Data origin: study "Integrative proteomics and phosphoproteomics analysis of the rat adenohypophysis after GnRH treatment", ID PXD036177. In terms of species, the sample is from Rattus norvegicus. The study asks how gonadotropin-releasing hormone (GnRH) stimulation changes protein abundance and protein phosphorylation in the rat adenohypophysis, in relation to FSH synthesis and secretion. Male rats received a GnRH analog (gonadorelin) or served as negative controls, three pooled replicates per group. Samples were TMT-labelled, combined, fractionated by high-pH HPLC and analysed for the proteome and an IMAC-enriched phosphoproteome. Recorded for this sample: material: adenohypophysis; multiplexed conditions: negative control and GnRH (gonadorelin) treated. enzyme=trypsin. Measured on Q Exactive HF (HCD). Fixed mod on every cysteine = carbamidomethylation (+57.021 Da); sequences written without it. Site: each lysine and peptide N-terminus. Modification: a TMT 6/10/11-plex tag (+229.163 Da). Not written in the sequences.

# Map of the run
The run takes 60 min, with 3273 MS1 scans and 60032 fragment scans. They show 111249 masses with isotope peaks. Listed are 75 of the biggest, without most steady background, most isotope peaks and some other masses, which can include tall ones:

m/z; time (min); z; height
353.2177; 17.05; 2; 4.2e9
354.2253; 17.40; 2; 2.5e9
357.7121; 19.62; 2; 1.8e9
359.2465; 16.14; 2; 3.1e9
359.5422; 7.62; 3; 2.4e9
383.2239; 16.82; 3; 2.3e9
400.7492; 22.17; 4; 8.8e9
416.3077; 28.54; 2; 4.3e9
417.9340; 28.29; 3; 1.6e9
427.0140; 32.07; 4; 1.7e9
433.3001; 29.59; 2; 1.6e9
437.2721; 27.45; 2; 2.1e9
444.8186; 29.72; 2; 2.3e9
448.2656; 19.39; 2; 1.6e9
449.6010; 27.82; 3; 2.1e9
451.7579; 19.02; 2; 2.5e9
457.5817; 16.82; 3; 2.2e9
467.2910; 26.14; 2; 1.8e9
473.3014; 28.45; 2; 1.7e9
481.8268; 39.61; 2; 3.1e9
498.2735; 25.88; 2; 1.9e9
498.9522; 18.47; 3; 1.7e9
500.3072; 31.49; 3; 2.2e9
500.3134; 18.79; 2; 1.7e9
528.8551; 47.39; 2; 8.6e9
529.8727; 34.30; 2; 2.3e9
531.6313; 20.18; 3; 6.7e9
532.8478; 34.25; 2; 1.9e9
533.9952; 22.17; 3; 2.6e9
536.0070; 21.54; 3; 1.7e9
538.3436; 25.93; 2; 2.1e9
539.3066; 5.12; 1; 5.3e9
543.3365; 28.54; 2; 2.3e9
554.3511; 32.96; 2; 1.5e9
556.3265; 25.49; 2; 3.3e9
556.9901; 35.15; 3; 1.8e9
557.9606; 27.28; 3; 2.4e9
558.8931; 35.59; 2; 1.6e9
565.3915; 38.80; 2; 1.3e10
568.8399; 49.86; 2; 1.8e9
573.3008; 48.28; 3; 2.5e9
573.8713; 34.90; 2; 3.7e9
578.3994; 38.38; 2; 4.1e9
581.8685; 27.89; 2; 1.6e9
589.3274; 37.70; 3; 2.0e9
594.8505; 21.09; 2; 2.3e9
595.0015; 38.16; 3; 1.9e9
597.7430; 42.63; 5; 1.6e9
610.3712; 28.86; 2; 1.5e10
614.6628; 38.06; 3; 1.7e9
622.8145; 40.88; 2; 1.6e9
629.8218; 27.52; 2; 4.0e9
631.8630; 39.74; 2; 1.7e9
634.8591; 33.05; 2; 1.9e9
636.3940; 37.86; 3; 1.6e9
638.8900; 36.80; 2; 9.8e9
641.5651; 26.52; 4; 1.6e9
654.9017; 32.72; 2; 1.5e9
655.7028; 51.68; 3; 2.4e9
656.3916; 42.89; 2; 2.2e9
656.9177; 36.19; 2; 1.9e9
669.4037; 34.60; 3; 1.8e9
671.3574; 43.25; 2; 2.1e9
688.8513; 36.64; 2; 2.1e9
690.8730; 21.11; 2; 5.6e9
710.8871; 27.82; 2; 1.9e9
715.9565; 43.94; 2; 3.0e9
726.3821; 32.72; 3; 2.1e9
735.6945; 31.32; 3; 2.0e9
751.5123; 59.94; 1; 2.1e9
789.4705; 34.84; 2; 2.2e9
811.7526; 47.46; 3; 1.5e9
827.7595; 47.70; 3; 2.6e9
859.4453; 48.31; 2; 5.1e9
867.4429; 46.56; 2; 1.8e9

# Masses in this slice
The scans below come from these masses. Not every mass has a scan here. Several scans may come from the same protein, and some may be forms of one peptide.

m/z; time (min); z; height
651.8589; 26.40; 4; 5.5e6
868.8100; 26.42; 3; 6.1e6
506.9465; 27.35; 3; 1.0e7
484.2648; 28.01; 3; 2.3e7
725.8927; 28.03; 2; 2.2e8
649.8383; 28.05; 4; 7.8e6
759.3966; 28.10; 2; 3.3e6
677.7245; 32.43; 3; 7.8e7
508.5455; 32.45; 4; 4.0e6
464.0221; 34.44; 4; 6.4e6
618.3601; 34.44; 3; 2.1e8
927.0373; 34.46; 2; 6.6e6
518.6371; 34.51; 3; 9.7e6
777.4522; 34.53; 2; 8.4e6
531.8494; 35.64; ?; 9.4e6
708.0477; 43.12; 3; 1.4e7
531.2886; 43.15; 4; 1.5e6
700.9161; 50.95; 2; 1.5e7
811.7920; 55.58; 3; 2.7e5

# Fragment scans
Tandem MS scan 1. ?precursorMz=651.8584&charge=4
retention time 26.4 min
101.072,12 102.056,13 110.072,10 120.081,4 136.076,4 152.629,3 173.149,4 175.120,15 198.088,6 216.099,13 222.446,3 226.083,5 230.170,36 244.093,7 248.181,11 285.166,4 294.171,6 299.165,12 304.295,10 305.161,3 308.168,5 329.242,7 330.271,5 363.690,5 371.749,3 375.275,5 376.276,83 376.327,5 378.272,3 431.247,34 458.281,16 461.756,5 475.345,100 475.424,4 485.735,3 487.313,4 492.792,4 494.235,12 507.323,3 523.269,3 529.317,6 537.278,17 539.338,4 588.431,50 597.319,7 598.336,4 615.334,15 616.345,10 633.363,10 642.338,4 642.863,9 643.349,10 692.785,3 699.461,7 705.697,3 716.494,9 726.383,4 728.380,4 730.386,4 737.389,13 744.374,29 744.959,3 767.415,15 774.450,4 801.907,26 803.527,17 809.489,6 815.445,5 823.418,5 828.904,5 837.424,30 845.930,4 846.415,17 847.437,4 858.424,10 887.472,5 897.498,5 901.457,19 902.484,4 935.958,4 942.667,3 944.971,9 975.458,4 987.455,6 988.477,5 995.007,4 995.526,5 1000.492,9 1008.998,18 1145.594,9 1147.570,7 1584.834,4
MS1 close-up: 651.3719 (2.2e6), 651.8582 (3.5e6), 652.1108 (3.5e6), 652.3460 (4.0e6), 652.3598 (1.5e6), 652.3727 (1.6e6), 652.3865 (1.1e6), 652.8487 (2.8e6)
Rank 1: SNPSENEEKEAQSQLVK, 99%
Assignments:
101.072	Imm-Q
102.056	Imm-E
198.088	int QS-H2O
216.099	int QS
226.083	int EN-H2O
230.170	whole tag
244.093	int EN
376.276	y1
431.247	b2
475.345	y2
487.313	int EK
588.431	y3
597.319	b4-H2O
615.334	b4
699.461	y4-NH3
716.494	y4
728.380	b9-H2O++
737.389	b9++
744.374	b5
744.959	y9++
801.907	b10++
803.527	y5
809.489	y10++
828.904	b11-NH3++
837.424	b11++
858.424	b6
901.457	b12++
935.958	b13-H2O++
944.971	b13++
987.455	b7
1000.492	b14-NH3++
1008.998	b14++

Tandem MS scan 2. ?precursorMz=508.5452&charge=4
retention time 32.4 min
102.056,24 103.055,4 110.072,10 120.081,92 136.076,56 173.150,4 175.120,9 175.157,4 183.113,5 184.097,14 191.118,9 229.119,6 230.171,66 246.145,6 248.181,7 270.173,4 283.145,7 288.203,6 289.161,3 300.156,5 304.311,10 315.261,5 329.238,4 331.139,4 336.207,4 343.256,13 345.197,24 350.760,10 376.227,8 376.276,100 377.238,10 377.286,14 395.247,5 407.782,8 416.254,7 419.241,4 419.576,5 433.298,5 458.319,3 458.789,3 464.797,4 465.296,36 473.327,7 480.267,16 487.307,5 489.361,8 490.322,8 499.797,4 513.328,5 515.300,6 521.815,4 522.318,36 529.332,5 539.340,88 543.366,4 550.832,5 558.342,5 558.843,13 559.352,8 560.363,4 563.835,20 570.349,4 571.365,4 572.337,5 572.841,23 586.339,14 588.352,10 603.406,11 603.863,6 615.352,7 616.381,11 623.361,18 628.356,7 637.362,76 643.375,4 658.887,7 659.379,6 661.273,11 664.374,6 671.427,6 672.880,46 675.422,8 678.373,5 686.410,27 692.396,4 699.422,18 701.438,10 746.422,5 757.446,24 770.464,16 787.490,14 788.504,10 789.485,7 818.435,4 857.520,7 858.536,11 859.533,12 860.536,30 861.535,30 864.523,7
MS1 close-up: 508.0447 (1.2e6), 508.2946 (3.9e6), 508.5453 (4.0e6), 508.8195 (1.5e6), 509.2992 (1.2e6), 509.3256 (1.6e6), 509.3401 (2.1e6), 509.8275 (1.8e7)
Rank 1: LKNDNTEAFYK via the M+1 peak, 99%
Assignments:
102.056	Imm-E
120.081	Imm-F
136.076	Imm-Y
230.171	whole tag
270.173	y2++
315.261	a1
343.256	b1
350.760	b2++
376.276	y1
407.782	b3++
465.296	b4++
522.318	b5++
539.340	y2
563.835	b6-H2O++
572.841	b6++
628.356	b7-H2O++
637.362	b7++
664.374	b8-NH3++
672.880	b8++
686.410	y3
746.422	b9++
757.446	y4

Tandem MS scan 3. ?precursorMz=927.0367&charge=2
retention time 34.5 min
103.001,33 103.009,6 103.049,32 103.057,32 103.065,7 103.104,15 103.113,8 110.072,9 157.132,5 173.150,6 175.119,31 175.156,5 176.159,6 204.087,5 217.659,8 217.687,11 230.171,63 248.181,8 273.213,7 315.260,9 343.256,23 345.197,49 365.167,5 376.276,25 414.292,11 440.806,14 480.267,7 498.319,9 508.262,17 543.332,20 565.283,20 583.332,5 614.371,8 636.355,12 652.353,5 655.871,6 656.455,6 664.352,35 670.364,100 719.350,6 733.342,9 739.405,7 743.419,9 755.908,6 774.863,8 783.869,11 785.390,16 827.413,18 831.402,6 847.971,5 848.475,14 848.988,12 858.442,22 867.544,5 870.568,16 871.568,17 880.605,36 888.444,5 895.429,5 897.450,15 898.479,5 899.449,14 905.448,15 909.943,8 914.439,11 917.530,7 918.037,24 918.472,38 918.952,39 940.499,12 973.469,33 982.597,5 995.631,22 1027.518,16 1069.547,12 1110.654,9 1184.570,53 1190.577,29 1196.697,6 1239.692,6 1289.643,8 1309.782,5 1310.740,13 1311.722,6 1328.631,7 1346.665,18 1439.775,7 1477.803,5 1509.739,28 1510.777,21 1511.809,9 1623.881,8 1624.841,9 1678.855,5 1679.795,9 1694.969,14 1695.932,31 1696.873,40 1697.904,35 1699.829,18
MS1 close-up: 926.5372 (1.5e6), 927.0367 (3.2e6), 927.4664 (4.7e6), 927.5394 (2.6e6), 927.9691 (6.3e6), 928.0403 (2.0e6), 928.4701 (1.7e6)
Rank 1: LAEAEDDFKK, 99%
Assignments:
230.171	whole tag
315.260	a1
343.256	b1
376.276	y1
414.292	b2
543.332	b3
614.371	b4
655.871	y7++
739.405	b9++
743.419	b5
755.908	y9++
858.442	b6
880.605	y3
918.037	precursor-H2O++
973.469	b7
995.631	y4
1110.654	y5
1239.692	y6
1310.740	y7
1439.775	y8
1477.803	b9
Probable second peptide in the scan: DYGVYLEDSGHTLR (2+), giving y1 175.119, b2 508.262, b3 565.283, y5 583.332, b4 664.352, y6 670.364, y7 785.390, b5 827.413, y8 914.439, b6 940.499, y9 1027.518, b7 1069.547, b8 1184.570, y10 1190.577, y11 1289.643, b10 1328.631, y12 1346.665, y13 1509.739

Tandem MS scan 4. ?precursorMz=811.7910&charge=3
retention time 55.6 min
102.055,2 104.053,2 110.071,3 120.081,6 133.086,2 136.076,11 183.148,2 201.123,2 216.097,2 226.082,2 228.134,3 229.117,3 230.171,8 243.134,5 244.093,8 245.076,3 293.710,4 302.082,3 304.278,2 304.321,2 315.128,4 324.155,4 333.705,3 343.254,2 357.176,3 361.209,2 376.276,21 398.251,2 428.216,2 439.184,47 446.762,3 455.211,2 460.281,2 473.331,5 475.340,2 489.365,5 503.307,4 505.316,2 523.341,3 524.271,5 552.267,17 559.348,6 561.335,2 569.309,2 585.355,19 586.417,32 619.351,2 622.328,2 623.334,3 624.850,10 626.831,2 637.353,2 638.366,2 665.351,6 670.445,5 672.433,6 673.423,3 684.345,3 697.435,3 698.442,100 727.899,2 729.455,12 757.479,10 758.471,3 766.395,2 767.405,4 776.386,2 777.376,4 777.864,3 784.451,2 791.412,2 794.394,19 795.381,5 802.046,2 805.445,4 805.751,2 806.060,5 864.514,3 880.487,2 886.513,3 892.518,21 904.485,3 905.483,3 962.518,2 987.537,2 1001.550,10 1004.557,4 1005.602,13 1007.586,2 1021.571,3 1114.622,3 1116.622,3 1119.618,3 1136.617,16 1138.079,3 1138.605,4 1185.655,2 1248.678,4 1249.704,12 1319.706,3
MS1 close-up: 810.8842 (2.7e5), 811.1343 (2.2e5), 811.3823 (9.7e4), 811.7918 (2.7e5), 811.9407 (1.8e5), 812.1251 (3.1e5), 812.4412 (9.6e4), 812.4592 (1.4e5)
Rank 1: MVVLGYINEAIDEGNPLK, 99%
Assignments:
102.055	Imm-E
104.053	Imm-M
136.076	Imm-Y
230.171	whole tag
293.710	y3++
315.128	int NEA
357.176	int INE
361.209	b1
376.276	y1
428.216	int INEA
460.281	b2
489.365	y2
559.348	b3
586.417	y3
672.433	b4
729.455	b5
757.479	y5
886.513	y6
892.518	b6
987.537	y16++
1001.550	y7
1005.602	b7
1114.622	y8
1185.655	y9
1248.678	b9
1319.706	b10

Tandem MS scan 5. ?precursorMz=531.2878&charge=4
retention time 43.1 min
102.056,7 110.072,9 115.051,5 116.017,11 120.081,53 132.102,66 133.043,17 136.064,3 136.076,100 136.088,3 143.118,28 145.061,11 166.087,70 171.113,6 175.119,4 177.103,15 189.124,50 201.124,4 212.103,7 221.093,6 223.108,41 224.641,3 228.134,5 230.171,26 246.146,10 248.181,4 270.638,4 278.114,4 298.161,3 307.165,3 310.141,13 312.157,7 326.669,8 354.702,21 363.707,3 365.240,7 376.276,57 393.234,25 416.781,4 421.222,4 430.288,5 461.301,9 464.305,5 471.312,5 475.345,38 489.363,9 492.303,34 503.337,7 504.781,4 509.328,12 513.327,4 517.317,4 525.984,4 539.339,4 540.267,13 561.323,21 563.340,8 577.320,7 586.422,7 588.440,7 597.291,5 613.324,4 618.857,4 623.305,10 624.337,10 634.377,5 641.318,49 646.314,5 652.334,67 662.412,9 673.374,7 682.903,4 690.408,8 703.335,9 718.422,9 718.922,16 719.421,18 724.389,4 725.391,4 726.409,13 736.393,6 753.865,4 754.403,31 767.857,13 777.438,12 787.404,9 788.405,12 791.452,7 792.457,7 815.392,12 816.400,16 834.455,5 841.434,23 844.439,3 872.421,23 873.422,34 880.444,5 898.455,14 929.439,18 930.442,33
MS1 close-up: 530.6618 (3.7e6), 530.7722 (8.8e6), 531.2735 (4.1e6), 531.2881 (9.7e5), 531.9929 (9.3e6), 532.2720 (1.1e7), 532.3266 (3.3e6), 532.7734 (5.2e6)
Rank 1: LQYFEDHENEIVK, 99%
Assignments:
102.056	Imm-E
110.072	Imm-H
120.081	Imm-F
136.076	Imm-Y
230.171	whole tag
376.276	y1
471.312	b2
475.345	y2
634.377	b3
646.314	b8++
703.335	b9++
767.857	b10++
815.392	b11-H2O++
Probable second peptide in the scan: YVCYGGL (2+), giving y1 132.102, y2 189.124, y3 246.146, b2 492.303, b3 652.334, b5 872.421, b6 929.439

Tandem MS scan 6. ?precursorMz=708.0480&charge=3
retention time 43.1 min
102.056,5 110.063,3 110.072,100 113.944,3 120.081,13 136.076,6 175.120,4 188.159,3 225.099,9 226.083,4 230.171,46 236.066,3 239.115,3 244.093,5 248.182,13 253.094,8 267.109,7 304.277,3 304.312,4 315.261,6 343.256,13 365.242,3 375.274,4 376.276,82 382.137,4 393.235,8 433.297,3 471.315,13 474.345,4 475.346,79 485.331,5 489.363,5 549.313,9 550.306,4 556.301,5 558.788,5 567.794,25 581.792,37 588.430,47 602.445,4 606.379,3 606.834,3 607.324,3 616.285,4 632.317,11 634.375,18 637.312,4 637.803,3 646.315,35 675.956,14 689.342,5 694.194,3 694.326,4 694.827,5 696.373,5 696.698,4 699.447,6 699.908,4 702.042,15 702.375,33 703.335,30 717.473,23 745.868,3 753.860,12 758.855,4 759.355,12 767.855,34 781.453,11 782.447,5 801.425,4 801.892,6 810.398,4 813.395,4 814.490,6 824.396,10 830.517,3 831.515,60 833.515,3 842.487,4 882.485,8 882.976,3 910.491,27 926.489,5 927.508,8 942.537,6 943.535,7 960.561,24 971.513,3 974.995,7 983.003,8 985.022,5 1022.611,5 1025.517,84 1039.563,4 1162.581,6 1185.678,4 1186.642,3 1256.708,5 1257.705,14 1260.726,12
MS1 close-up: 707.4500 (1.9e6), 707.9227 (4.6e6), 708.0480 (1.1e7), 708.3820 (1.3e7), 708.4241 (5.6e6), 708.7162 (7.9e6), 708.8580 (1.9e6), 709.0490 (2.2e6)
The same neutral mass as scan 5, in a different charge state and at about the same time. Recurring here: that scan's b2, b3, b8++, b9++, b10++, y1 and y2.
Rank 1: LQYFEDHENEIVK, 99%
Assignments:
102.056	Imm-E
110.072	Imm-H
120.081	Imm-F
136.076	Imm-Y
225.099	int DH-CO
226.083	int EN-H2O
230.171	whole tag
239.115	int HE-CO
244.093	int EN
253.094	int DH
267.109	int HE
315.261	a1
343.256	b1
376.276	y1
382.137	int EDH
471.315	b2
475.346	y2
549.313	y7++
581.792	b7++
588.430	y3
606.379	a3
634.375	b3
637.312	b8-H2O++
637.803	b8-NH3++
646.315	b8++
694.326	b9-H2O++
694.827	b9-NH3++
702.042	precursor-H2O+++
702.375	precursor-NH3+++
703.335	b9++
717.473	y4
758.855	b10-H2O++
767.855	b10++
781.453	b4
814.490	y5-NH3
824.396	b11++
831.515	y5
910.491	b5
943.535	y6-NH3
960.561	y6
1025.517	b6
1162.581	b7

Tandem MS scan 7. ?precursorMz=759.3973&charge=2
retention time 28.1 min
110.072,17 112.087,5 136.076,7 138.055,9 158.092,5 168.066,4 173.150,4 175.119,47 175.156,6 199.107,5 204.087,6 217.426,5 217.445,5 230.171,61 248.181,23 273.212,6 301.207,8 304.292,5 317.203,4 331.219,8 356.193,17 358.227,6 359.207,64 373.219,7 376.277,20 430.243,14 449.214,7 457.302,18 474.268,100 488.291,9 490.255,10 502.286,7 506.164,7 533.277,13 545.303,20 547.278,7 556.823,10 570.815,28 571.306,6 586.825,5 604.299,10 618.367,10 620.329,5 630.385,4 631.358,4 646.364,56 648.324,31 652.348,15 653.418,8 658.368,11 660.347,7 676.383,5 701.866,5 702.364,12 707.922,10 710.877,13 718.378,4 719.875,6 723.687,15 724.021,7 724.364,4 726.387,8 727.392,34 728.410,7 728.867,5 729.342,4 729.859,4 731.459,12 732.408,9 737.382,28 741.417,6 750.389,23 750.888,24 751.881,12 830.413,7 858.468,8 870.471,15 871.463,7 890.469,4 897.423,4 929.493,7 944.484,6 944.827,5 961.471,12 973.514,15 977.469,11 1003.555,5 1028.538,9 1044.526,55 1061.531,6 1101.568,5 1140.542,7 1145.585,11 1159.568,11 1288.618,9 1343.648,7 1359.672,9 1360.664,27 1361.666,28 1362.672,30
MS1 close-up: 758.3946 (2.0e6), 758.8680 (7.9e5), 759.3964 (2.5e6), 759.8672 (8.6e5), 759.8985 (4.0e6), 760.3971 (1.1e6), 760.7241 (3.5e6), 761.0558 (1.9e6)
Rank 1: EMGTPLADTPTR, 99%
Assignments:
112.087	Imm-R-NH3
158.092	y1-NH3
175.119	y1
230.171	whole tag
331.219	a1
356.193	y3-NH3
359.207	b1
373.219	y3
474.268	y4
490.255	b2
547.278	b3
620.329	a4
648.324	b4
750.389	precursor-H2O++
750.888	precursor-NH3++
858.468	b6
870.471	y8
929.493	b7
1028.538	y10
1044.526	b8
1145.585	b9
1159.568	y11
1343.648	b11

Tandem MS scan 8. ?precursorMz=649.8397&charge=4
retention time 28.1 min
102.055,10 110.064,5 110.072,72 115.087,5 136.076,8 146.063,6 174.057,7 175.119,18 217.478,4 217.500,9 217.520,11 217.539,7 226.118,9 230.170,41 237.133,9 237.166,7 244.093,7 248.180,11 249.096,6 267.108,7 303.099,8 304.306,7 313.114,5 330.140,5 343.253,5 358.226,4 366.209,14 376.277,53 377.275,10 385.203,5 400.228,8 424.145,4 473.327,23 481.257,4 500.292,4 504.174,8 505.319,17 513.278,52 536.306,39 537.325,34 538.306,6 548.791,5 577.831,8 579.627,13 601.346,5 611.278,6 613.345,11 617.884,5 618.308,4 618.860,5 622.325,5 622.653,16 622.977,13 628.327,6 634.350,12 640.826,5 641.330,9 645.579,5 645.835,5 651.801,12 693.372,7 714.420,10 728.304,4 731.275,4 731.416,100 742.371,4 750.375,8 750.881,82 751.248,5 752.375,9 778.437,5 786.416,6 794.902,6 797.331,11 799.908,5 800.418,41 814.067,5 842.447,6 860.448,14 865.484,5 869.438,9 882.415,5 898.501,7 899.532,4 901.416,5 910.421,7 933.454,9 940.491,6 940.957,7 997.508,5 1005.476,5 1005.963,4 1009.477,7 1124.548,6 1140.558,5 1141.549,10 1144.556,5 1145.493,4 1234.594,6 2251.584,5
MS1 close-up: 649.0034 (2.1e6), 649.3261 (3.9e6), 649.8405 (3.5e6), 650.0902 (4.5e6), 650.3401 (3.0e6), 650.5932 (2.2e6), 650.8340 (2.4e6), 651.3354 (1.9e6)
Rank 1: KYFQEACDVHEPEEK, 99%
Assignments:
102.055	Imm-E
110.072	Imm-H
136.076	Imm-Y
230.170	whole tag
237.133	int VH
249.096	int HE-H2O
267.108	int HE
366.209	y4++
376.277	y1
505.319	y2
548.791	y7++
577.831	b5++
579.627	b10+++
613.345	b6++
622.653	b11+++
634.350	y3
645.579	precursor-NH3++++
645.835	precursor-NH3++++ 13C
693.372	b7++
731.416	y4
742.371	b8-NH3++
750.881	b8++
800.418	b9++
842.447	y5-H2O
860.448	y5
933.454	b11++
997.508	y6
1005.476	y14++

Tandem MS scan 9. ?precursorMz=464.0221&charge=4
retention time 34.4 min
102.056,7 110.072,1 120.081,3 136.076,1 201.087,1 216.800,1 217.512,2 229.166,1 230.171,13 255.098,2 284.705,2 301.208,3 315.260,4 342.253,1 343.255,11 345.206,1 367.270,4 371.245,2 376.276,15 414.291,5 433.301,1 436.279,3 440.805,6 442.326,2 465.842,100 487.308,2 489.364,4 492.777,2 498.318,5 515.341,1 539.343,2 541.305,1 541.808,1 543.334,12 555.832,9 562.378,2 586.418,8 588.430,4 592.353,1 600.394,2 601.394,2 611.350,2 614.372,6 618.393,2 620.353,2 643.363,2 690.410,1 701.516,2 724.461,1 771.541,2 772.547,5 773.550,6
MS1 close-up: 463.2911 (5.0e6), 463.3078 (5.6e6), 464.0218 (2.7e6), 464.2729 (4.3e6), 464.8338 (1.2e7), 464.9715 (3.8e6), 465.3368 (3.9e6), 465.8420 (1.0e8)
Same neutral mass as scan 3, at another charge and at about the same time. Shared peaks include scan 3's b1, b2, b3, b4 and y1.
Rank 1: LAEAEDDFKK, 99%
Assignments:
102.056	Imm-E
120.081	Imm-F
230.171	whole tag
315.260	a1
343.255	b1
367.270	y2++
376.276	y1
414.291	b2
440.805	y3++
498.318	y4++
515.341	a3
543.334	b3
555.832	y5++
611.350	y6-H2O++
614.372	b4
620.353	y6++

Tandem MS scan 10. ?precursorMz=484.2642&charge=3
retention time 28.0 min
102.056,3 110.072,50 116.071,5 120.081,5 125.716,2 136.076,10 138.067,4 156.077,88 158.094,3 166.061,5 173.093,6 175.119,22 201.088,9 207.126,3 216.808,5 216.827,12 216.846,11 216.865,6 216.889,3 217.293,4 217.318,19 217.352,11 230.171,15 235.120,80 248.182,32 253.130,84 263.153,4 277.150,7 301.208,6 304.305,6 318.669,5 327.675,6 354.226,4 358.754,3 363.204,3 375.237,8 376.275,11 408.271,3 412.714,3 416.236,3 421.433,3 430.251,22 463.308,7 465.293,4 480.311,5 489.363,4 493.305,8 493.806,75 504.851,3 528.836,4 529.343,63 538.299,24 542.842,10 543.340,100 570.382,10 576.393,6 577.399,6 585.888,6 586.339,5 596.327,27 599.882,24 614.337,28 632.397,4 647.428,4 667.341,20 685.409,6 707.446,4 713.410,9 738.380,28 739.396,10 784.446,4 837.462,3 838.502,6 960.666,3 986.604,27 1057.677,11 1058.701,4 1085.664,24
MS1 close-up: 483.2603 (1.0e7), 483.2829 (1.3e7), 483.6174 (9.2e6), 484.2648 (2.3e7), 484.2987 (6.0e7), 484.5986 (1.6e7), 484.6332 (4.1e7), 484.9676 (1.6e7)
Rank 1: AEPSVAEYTVR, 99%
Assignments:
102.056	Imm-E
136.076	Imm-Y
158.094	y1-NH3
175.119	y1
230.171	whole tag
301.208	b1
375.237	y3
430.251	b2
538.299	y4
586.339	a4
596.327	b4-H2O
614.337	b4
667.341	y5
685.409	a5
713.410	b5
738.380	y6
784.446	b6
837.462	y7

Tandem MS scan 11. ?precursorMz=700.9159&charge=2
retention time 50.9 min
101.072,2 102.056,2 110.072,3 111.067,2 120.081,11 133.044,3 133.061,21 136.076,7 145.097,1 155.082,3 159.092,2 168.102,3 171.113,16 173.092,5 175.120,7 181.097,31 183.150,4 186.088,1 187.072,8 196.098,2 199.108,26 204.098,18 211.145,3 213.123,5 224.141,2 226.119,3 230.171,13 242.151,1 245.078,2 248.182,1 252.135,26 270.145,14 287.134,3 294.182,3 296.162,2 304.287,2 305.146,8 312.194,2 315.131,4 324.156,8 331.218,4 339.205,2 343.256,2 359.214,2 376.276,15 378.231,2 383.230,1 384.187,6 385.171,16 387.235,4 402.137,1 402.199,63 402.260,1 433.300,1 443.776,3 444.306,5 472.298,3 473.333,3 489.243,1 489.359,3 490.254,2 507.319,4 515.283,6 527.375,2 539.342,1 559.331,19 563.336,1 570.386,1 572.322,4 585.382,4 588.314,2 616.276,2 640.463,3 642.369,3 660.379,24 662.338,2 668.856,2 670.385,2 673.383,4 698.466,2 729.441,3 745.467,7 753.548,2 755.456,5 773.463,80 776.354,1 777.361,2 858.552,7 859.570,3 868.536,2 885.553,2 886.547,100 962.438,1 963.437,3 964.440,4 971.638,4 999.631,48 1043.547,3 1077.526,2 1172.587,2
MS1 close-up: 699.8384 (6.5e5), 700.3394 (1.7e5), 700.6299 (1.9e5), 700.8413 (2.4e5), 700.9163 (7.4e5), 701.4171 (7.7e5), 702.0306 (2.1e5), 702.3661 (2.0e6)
Rank 1: TLDTLLLPTAN, 99%
Assignments:
133.061	y1
145.097	int TA-CO
155.082	int TA-H2O
171.113	int PT-CO
173.092	int TA
181.097	int PT-H2O
183.150	int LP-CO
186.088	y2-H2O
187.072	y2-NH3
199.108	int PT
204.098	y2
211.145	int LP
230.171	whole tag
252.135	int PTA-H2O
270.145	int PTA
287.134	y3-H2O
294.182	int LPT-H2O
305.146	y3
312.194	int LPT
331.218	b1
383.230	int LPTA
384.187	y4-H2O
385.171	y4-NH3
402.199	y4
444.306	b2
515.283	y5
559.331	b3
642.369	b4-H2O
660.379	b4
745.467	a5
755.456	b5-H2O
773.463	b5
858.552	a6
868.536	b6-H2O
886.547	b6
971.638	a7
999.631	b7

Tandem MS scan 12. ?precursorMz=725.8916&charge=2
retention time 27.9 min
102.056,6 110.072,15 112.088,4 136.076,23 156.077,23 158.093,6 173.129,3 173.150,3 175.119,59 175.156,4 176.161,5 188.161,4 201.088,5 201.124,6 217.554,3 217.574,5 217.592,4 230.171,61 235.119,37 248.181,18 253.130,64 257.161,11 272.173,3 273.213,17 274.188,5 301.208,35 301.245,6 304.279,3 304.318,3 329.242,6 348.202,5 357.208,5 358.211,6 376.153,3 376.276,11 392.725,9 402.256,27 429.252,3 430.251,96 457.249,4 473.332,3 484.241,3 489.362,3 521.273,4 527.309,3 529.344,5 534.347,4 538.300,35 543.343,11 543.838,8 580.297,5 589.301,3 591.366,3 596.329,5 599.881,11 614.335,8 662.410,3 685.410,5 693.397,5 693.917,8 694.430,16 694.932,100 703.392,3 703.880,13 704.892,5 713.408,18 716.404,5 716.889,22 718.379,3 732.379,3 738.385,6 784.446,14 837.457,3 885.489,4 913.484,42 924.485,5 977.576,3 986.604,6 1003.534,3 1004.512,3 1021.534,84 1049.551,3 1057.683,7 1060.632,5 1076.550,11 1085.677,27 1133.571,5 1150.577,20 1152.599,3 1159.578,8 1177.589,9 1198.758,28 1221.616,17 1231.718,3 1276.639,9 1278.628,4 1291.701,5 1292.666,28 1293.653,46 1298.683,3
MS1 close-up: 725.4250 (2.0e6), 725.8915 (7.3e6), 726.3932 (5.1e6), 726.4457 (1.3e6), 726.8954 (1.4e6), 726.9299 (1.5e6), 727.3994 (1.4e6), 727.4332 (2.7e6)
The same neutral mass as scan 10, at another charge and at about the same time. The peaks in common include that scan's b2, b4, b5, b6, y1, y4, y6 and y7.
Rank 1: AEPSVAEYTVR, 99%
Assignments:
102.056	Imm-E
112.088	Imm-R-NH3
136.076	Imm-Y
158.093	y1-NH3
173.129	int TV-CO
175.119	y1
201.088	int AE
201.124	int TV
230.171	whole tag
257.161	y2-NH3
273.213	a1
274.188	y2
301.208	b1
358.211	y3-NH3
402.256	a2
430.251	b2
484.241	int PSVAE
521.273	y4-NH3
527.309	b3
538.300	y4
596.329	b4-H2O
614.335	b4
685.410	a5
713.408	b5
716.889	precursor-H2O++
738.385	y6
784.446	b6
837.457	y7
885.489	a7
913.484	b7
924.485	y8
1003.534	y9-H2O
1004.512	y9-NH3
1021.534	y9
1076.550	b8
1150.577	y10
1159.578	b9-H2O
1177.589	b9

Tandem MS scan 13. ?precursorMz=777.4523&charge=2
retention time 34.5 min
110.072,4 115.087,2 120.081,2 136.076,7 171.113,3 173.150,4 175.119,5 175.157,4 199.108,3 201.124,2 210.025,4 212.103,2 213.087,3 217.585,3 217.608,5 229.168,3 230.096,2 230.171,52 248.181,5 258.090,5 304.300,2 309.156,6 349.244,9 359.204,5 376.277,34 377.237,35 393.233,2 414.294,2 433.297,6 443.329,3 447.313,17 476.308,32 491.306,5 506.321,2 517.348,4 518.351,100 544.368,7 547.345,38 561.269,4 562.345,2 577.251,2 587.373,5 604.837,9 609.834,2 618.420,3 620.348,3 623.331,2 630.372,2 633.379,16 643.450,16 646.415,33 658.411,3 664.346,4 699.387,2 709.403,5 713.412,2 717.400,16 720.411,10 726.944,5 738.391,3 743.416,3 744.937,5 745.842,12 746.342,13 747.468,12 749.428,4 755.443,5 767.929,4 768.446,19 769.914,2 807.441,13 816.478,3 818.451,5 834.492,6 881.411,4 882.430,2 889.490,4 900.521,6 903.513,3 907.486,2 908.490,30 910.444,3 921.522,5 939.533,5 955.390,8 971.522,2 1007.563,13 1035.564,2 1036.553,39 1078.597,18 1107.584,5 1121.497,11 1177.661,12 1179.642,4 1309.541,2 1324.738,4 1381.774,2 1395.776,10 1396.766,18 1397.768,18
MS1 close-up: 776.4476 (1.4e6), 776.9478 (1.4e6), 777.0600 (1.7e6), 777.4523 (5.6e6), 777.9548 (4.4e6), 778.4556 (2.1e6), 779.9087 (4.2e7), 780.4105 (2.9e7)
Rank 1: FVAVTSSN(+0.98)AAK, 99%
Assignments:
120.081	Imm-F
171.113	int VA
201.124	int VT
230.171	whole tag
349.244	a1
376.277	y1
377.237	b1
447.313	y2
476.308	b2
518.351	y3
547.345	b3
618.420	a4
633.379	y4
646.415	b4
720.411	y5
747.468	b5
768.446	precursor-H2O++
807.441	y6
816.478	b6-H2O
834.492	b6
903.513	b7-H2O
908.490	y7
921.522	b7
1007.563	y8
1036.553	b8
1078.597	y9
1107.584	b9
1177.661	y10

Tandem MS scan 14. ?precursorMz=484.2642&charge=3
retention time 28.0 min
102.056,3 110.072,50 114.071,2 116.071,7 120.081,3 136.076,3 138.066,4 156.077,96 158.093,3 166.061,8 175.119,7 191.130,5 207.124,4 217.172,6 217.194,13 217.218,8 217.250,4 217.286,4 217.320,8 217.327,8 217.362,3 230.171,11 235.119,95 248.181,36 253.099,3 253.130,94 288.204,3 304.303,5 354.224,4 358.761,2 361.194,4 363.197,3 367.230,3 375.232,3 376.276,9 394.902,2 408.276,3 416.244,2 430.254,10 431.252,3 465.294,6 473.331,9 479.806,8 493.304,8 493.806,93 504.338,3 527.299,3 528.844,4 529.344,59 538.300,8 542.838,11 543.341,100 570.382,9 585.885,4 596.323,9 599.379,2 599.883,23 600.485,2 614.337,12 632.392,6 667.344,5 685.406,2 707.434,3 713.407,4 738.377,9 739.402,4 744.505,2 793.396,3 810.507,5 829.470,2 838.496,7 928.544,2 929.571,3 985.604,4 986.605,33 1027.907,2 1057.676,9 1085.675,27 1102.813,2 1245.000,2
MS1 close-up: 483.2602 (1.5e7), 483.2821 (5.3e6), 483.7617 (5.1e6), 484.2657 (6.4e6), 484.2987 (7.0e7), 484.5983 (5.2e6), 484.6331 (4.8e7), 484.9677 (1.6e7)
Same precursor as scan 10 and at about the same time. Recurring here: that scan's b2, b4, b5, y1, y3, y4, y5 and y6.
Rank 1: AEPSVAEYTVR, 90%
Assignments:
102.056	Imm-E
136.076	Imm-Y
158.093	y1-NH3
175.119	y1
230.171	whole tag
375.232	y3
430.254	b2
527.299	b3
538.300	y4
596.323	b4-H2O
614.337	b4
667.344	y5
685.406	a5
713.407	b5
738.377	y6

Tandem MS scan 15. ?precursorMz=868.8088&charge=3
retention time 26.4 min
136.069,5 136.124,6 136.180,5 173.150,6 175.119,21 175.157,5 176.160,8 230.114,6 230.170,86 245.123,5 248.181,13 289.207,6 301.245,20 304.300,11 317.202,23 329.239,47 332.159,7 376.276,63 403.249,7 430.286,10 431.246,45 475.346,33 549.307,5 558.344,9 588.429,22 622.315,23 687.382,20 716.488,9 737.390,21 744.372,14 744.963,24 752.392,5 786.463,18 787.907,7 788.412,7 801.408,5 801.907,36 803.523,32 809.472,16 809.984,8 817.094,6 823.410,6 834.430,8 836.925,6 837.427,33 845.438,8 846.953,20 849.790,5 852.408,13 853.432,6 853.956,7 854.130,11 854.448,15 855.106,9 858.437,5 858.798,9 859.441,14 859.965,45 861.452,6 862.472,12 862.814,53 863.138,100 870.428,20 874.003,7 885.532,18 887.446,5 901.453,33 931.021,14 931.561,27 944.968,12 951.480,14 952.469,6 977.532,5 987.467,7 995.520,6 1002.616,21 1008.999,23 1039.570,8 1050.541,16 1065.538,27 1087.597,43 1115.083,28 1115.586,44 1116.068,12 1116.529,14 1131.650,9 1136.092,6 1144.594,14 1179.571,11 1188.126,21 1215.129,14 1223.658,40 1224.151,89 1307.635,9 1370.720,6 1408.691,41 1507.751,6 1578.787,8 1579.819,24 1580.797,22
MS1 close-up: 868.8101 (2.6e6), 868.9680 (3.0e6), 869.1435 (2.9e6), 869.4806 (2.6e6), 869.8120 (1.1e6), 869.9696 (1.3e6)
Same neutral mass as scan 1, in a different charge state and at about the same time. Shared peaks include scan 1's b14++, y1, y2, y3, y4, y5, y9++ and y10++.
Rank 1: SNPSENEEKEAQSQLVK, 99%
Assignments:
230.170	whole tag
289.207	a1
317.202	b1
376.276	y1
403.249	a2
431.246	b2
475.346	y2
558.344	int KEA
588.429	y3
716.488	y4
737.390	b9++
744.372	b5
744.963	y9++
801.907	b10++
803.523	y5
809.472	y10++
837.427	b11++
862.814	precursor-H2O+++
863.138	precursor-NH3+++
874.003	y11++
901.453	b12++
931.021	y12++
944.968	b13++
987.467	b7
1002.616	y7
1008.999	b14++
1065.538	b15++
1087.597	y15++
1115.083	b16++
1115.586	b16++ 13C
1131.650	y8
1136.092	y16-NH3++

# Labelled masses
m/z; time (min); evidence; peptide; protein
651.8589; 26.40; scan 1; SNPSENEEKEAQSQLVK; Dnajc3
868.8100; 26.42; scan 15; SNPSENEEKEAQSQLVK; Dnajc3
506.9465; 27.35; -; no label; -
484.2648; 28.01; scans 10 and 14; AEPSVAEYTVR; Dnajc3
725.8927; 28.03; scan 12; AEPSVAEYTVR; Dnajc3
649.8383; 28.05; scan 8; KYFQEACDVHEPEEK; Iqgap2
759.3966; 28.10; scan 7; EMGTPLADTPTR; Dpysl5
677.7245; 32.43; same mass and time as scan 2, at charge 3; LKNDNTEAFYK via the M+1 peak; Dnajc3
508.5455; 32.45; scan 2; LKNDNTEAFYK via the M+1 peak; Dnajc3
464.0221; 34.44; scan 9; LAEAEDDFKK; Dnajc3
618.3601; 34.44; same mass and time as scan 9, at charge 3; LAEAEDDFKK; Dnajc3
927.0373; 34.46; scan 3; LAEAEDDFKK; Dnajc3
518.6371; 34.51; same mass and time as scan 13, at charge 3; FVAVTSSN(+0.98)AAK; Dpysl5
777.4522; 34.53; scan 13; FVAVTSSN(+0.98)AAK; Dpysl5
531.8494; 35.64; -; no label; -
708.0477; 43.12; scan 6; LQYFEDHENEIVK; Iqgap2
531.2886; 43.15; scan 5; LQYFEDHENEIVK; Iqgap2
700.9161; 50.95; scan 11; TLDTLLLPTAN; Iqgap2
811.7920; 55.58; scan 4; MVVLGYINEAIDEGNPLK; Iqgap2

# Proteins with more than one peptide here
- Scans 1, 2, 3, 9, 10, 12, 14 and 15: 4 peptides of DnaJ homolog subfamily C member 3 (Dnajc3, Q9R0T3). These scans cover residues 121-130, 134-150, 217-227 and 297-307 of its 504 residues.
- Scans 4, 5, 6, 8 and 11: 4 peptides of IQ motif containing GTPase activating protein 2 (Iqgap2, A0A8I6AM38). These scans cover residues 454-482, 744-756 and 1177-1191 of its 1575 residues.
- Scans 7 and 13: 2 peptides of Dihydropyrimidinase-related protein 5 (Dpysl5, Q9JHU0). These scans cover residues 373-383 and 506-517 of its 564 residues.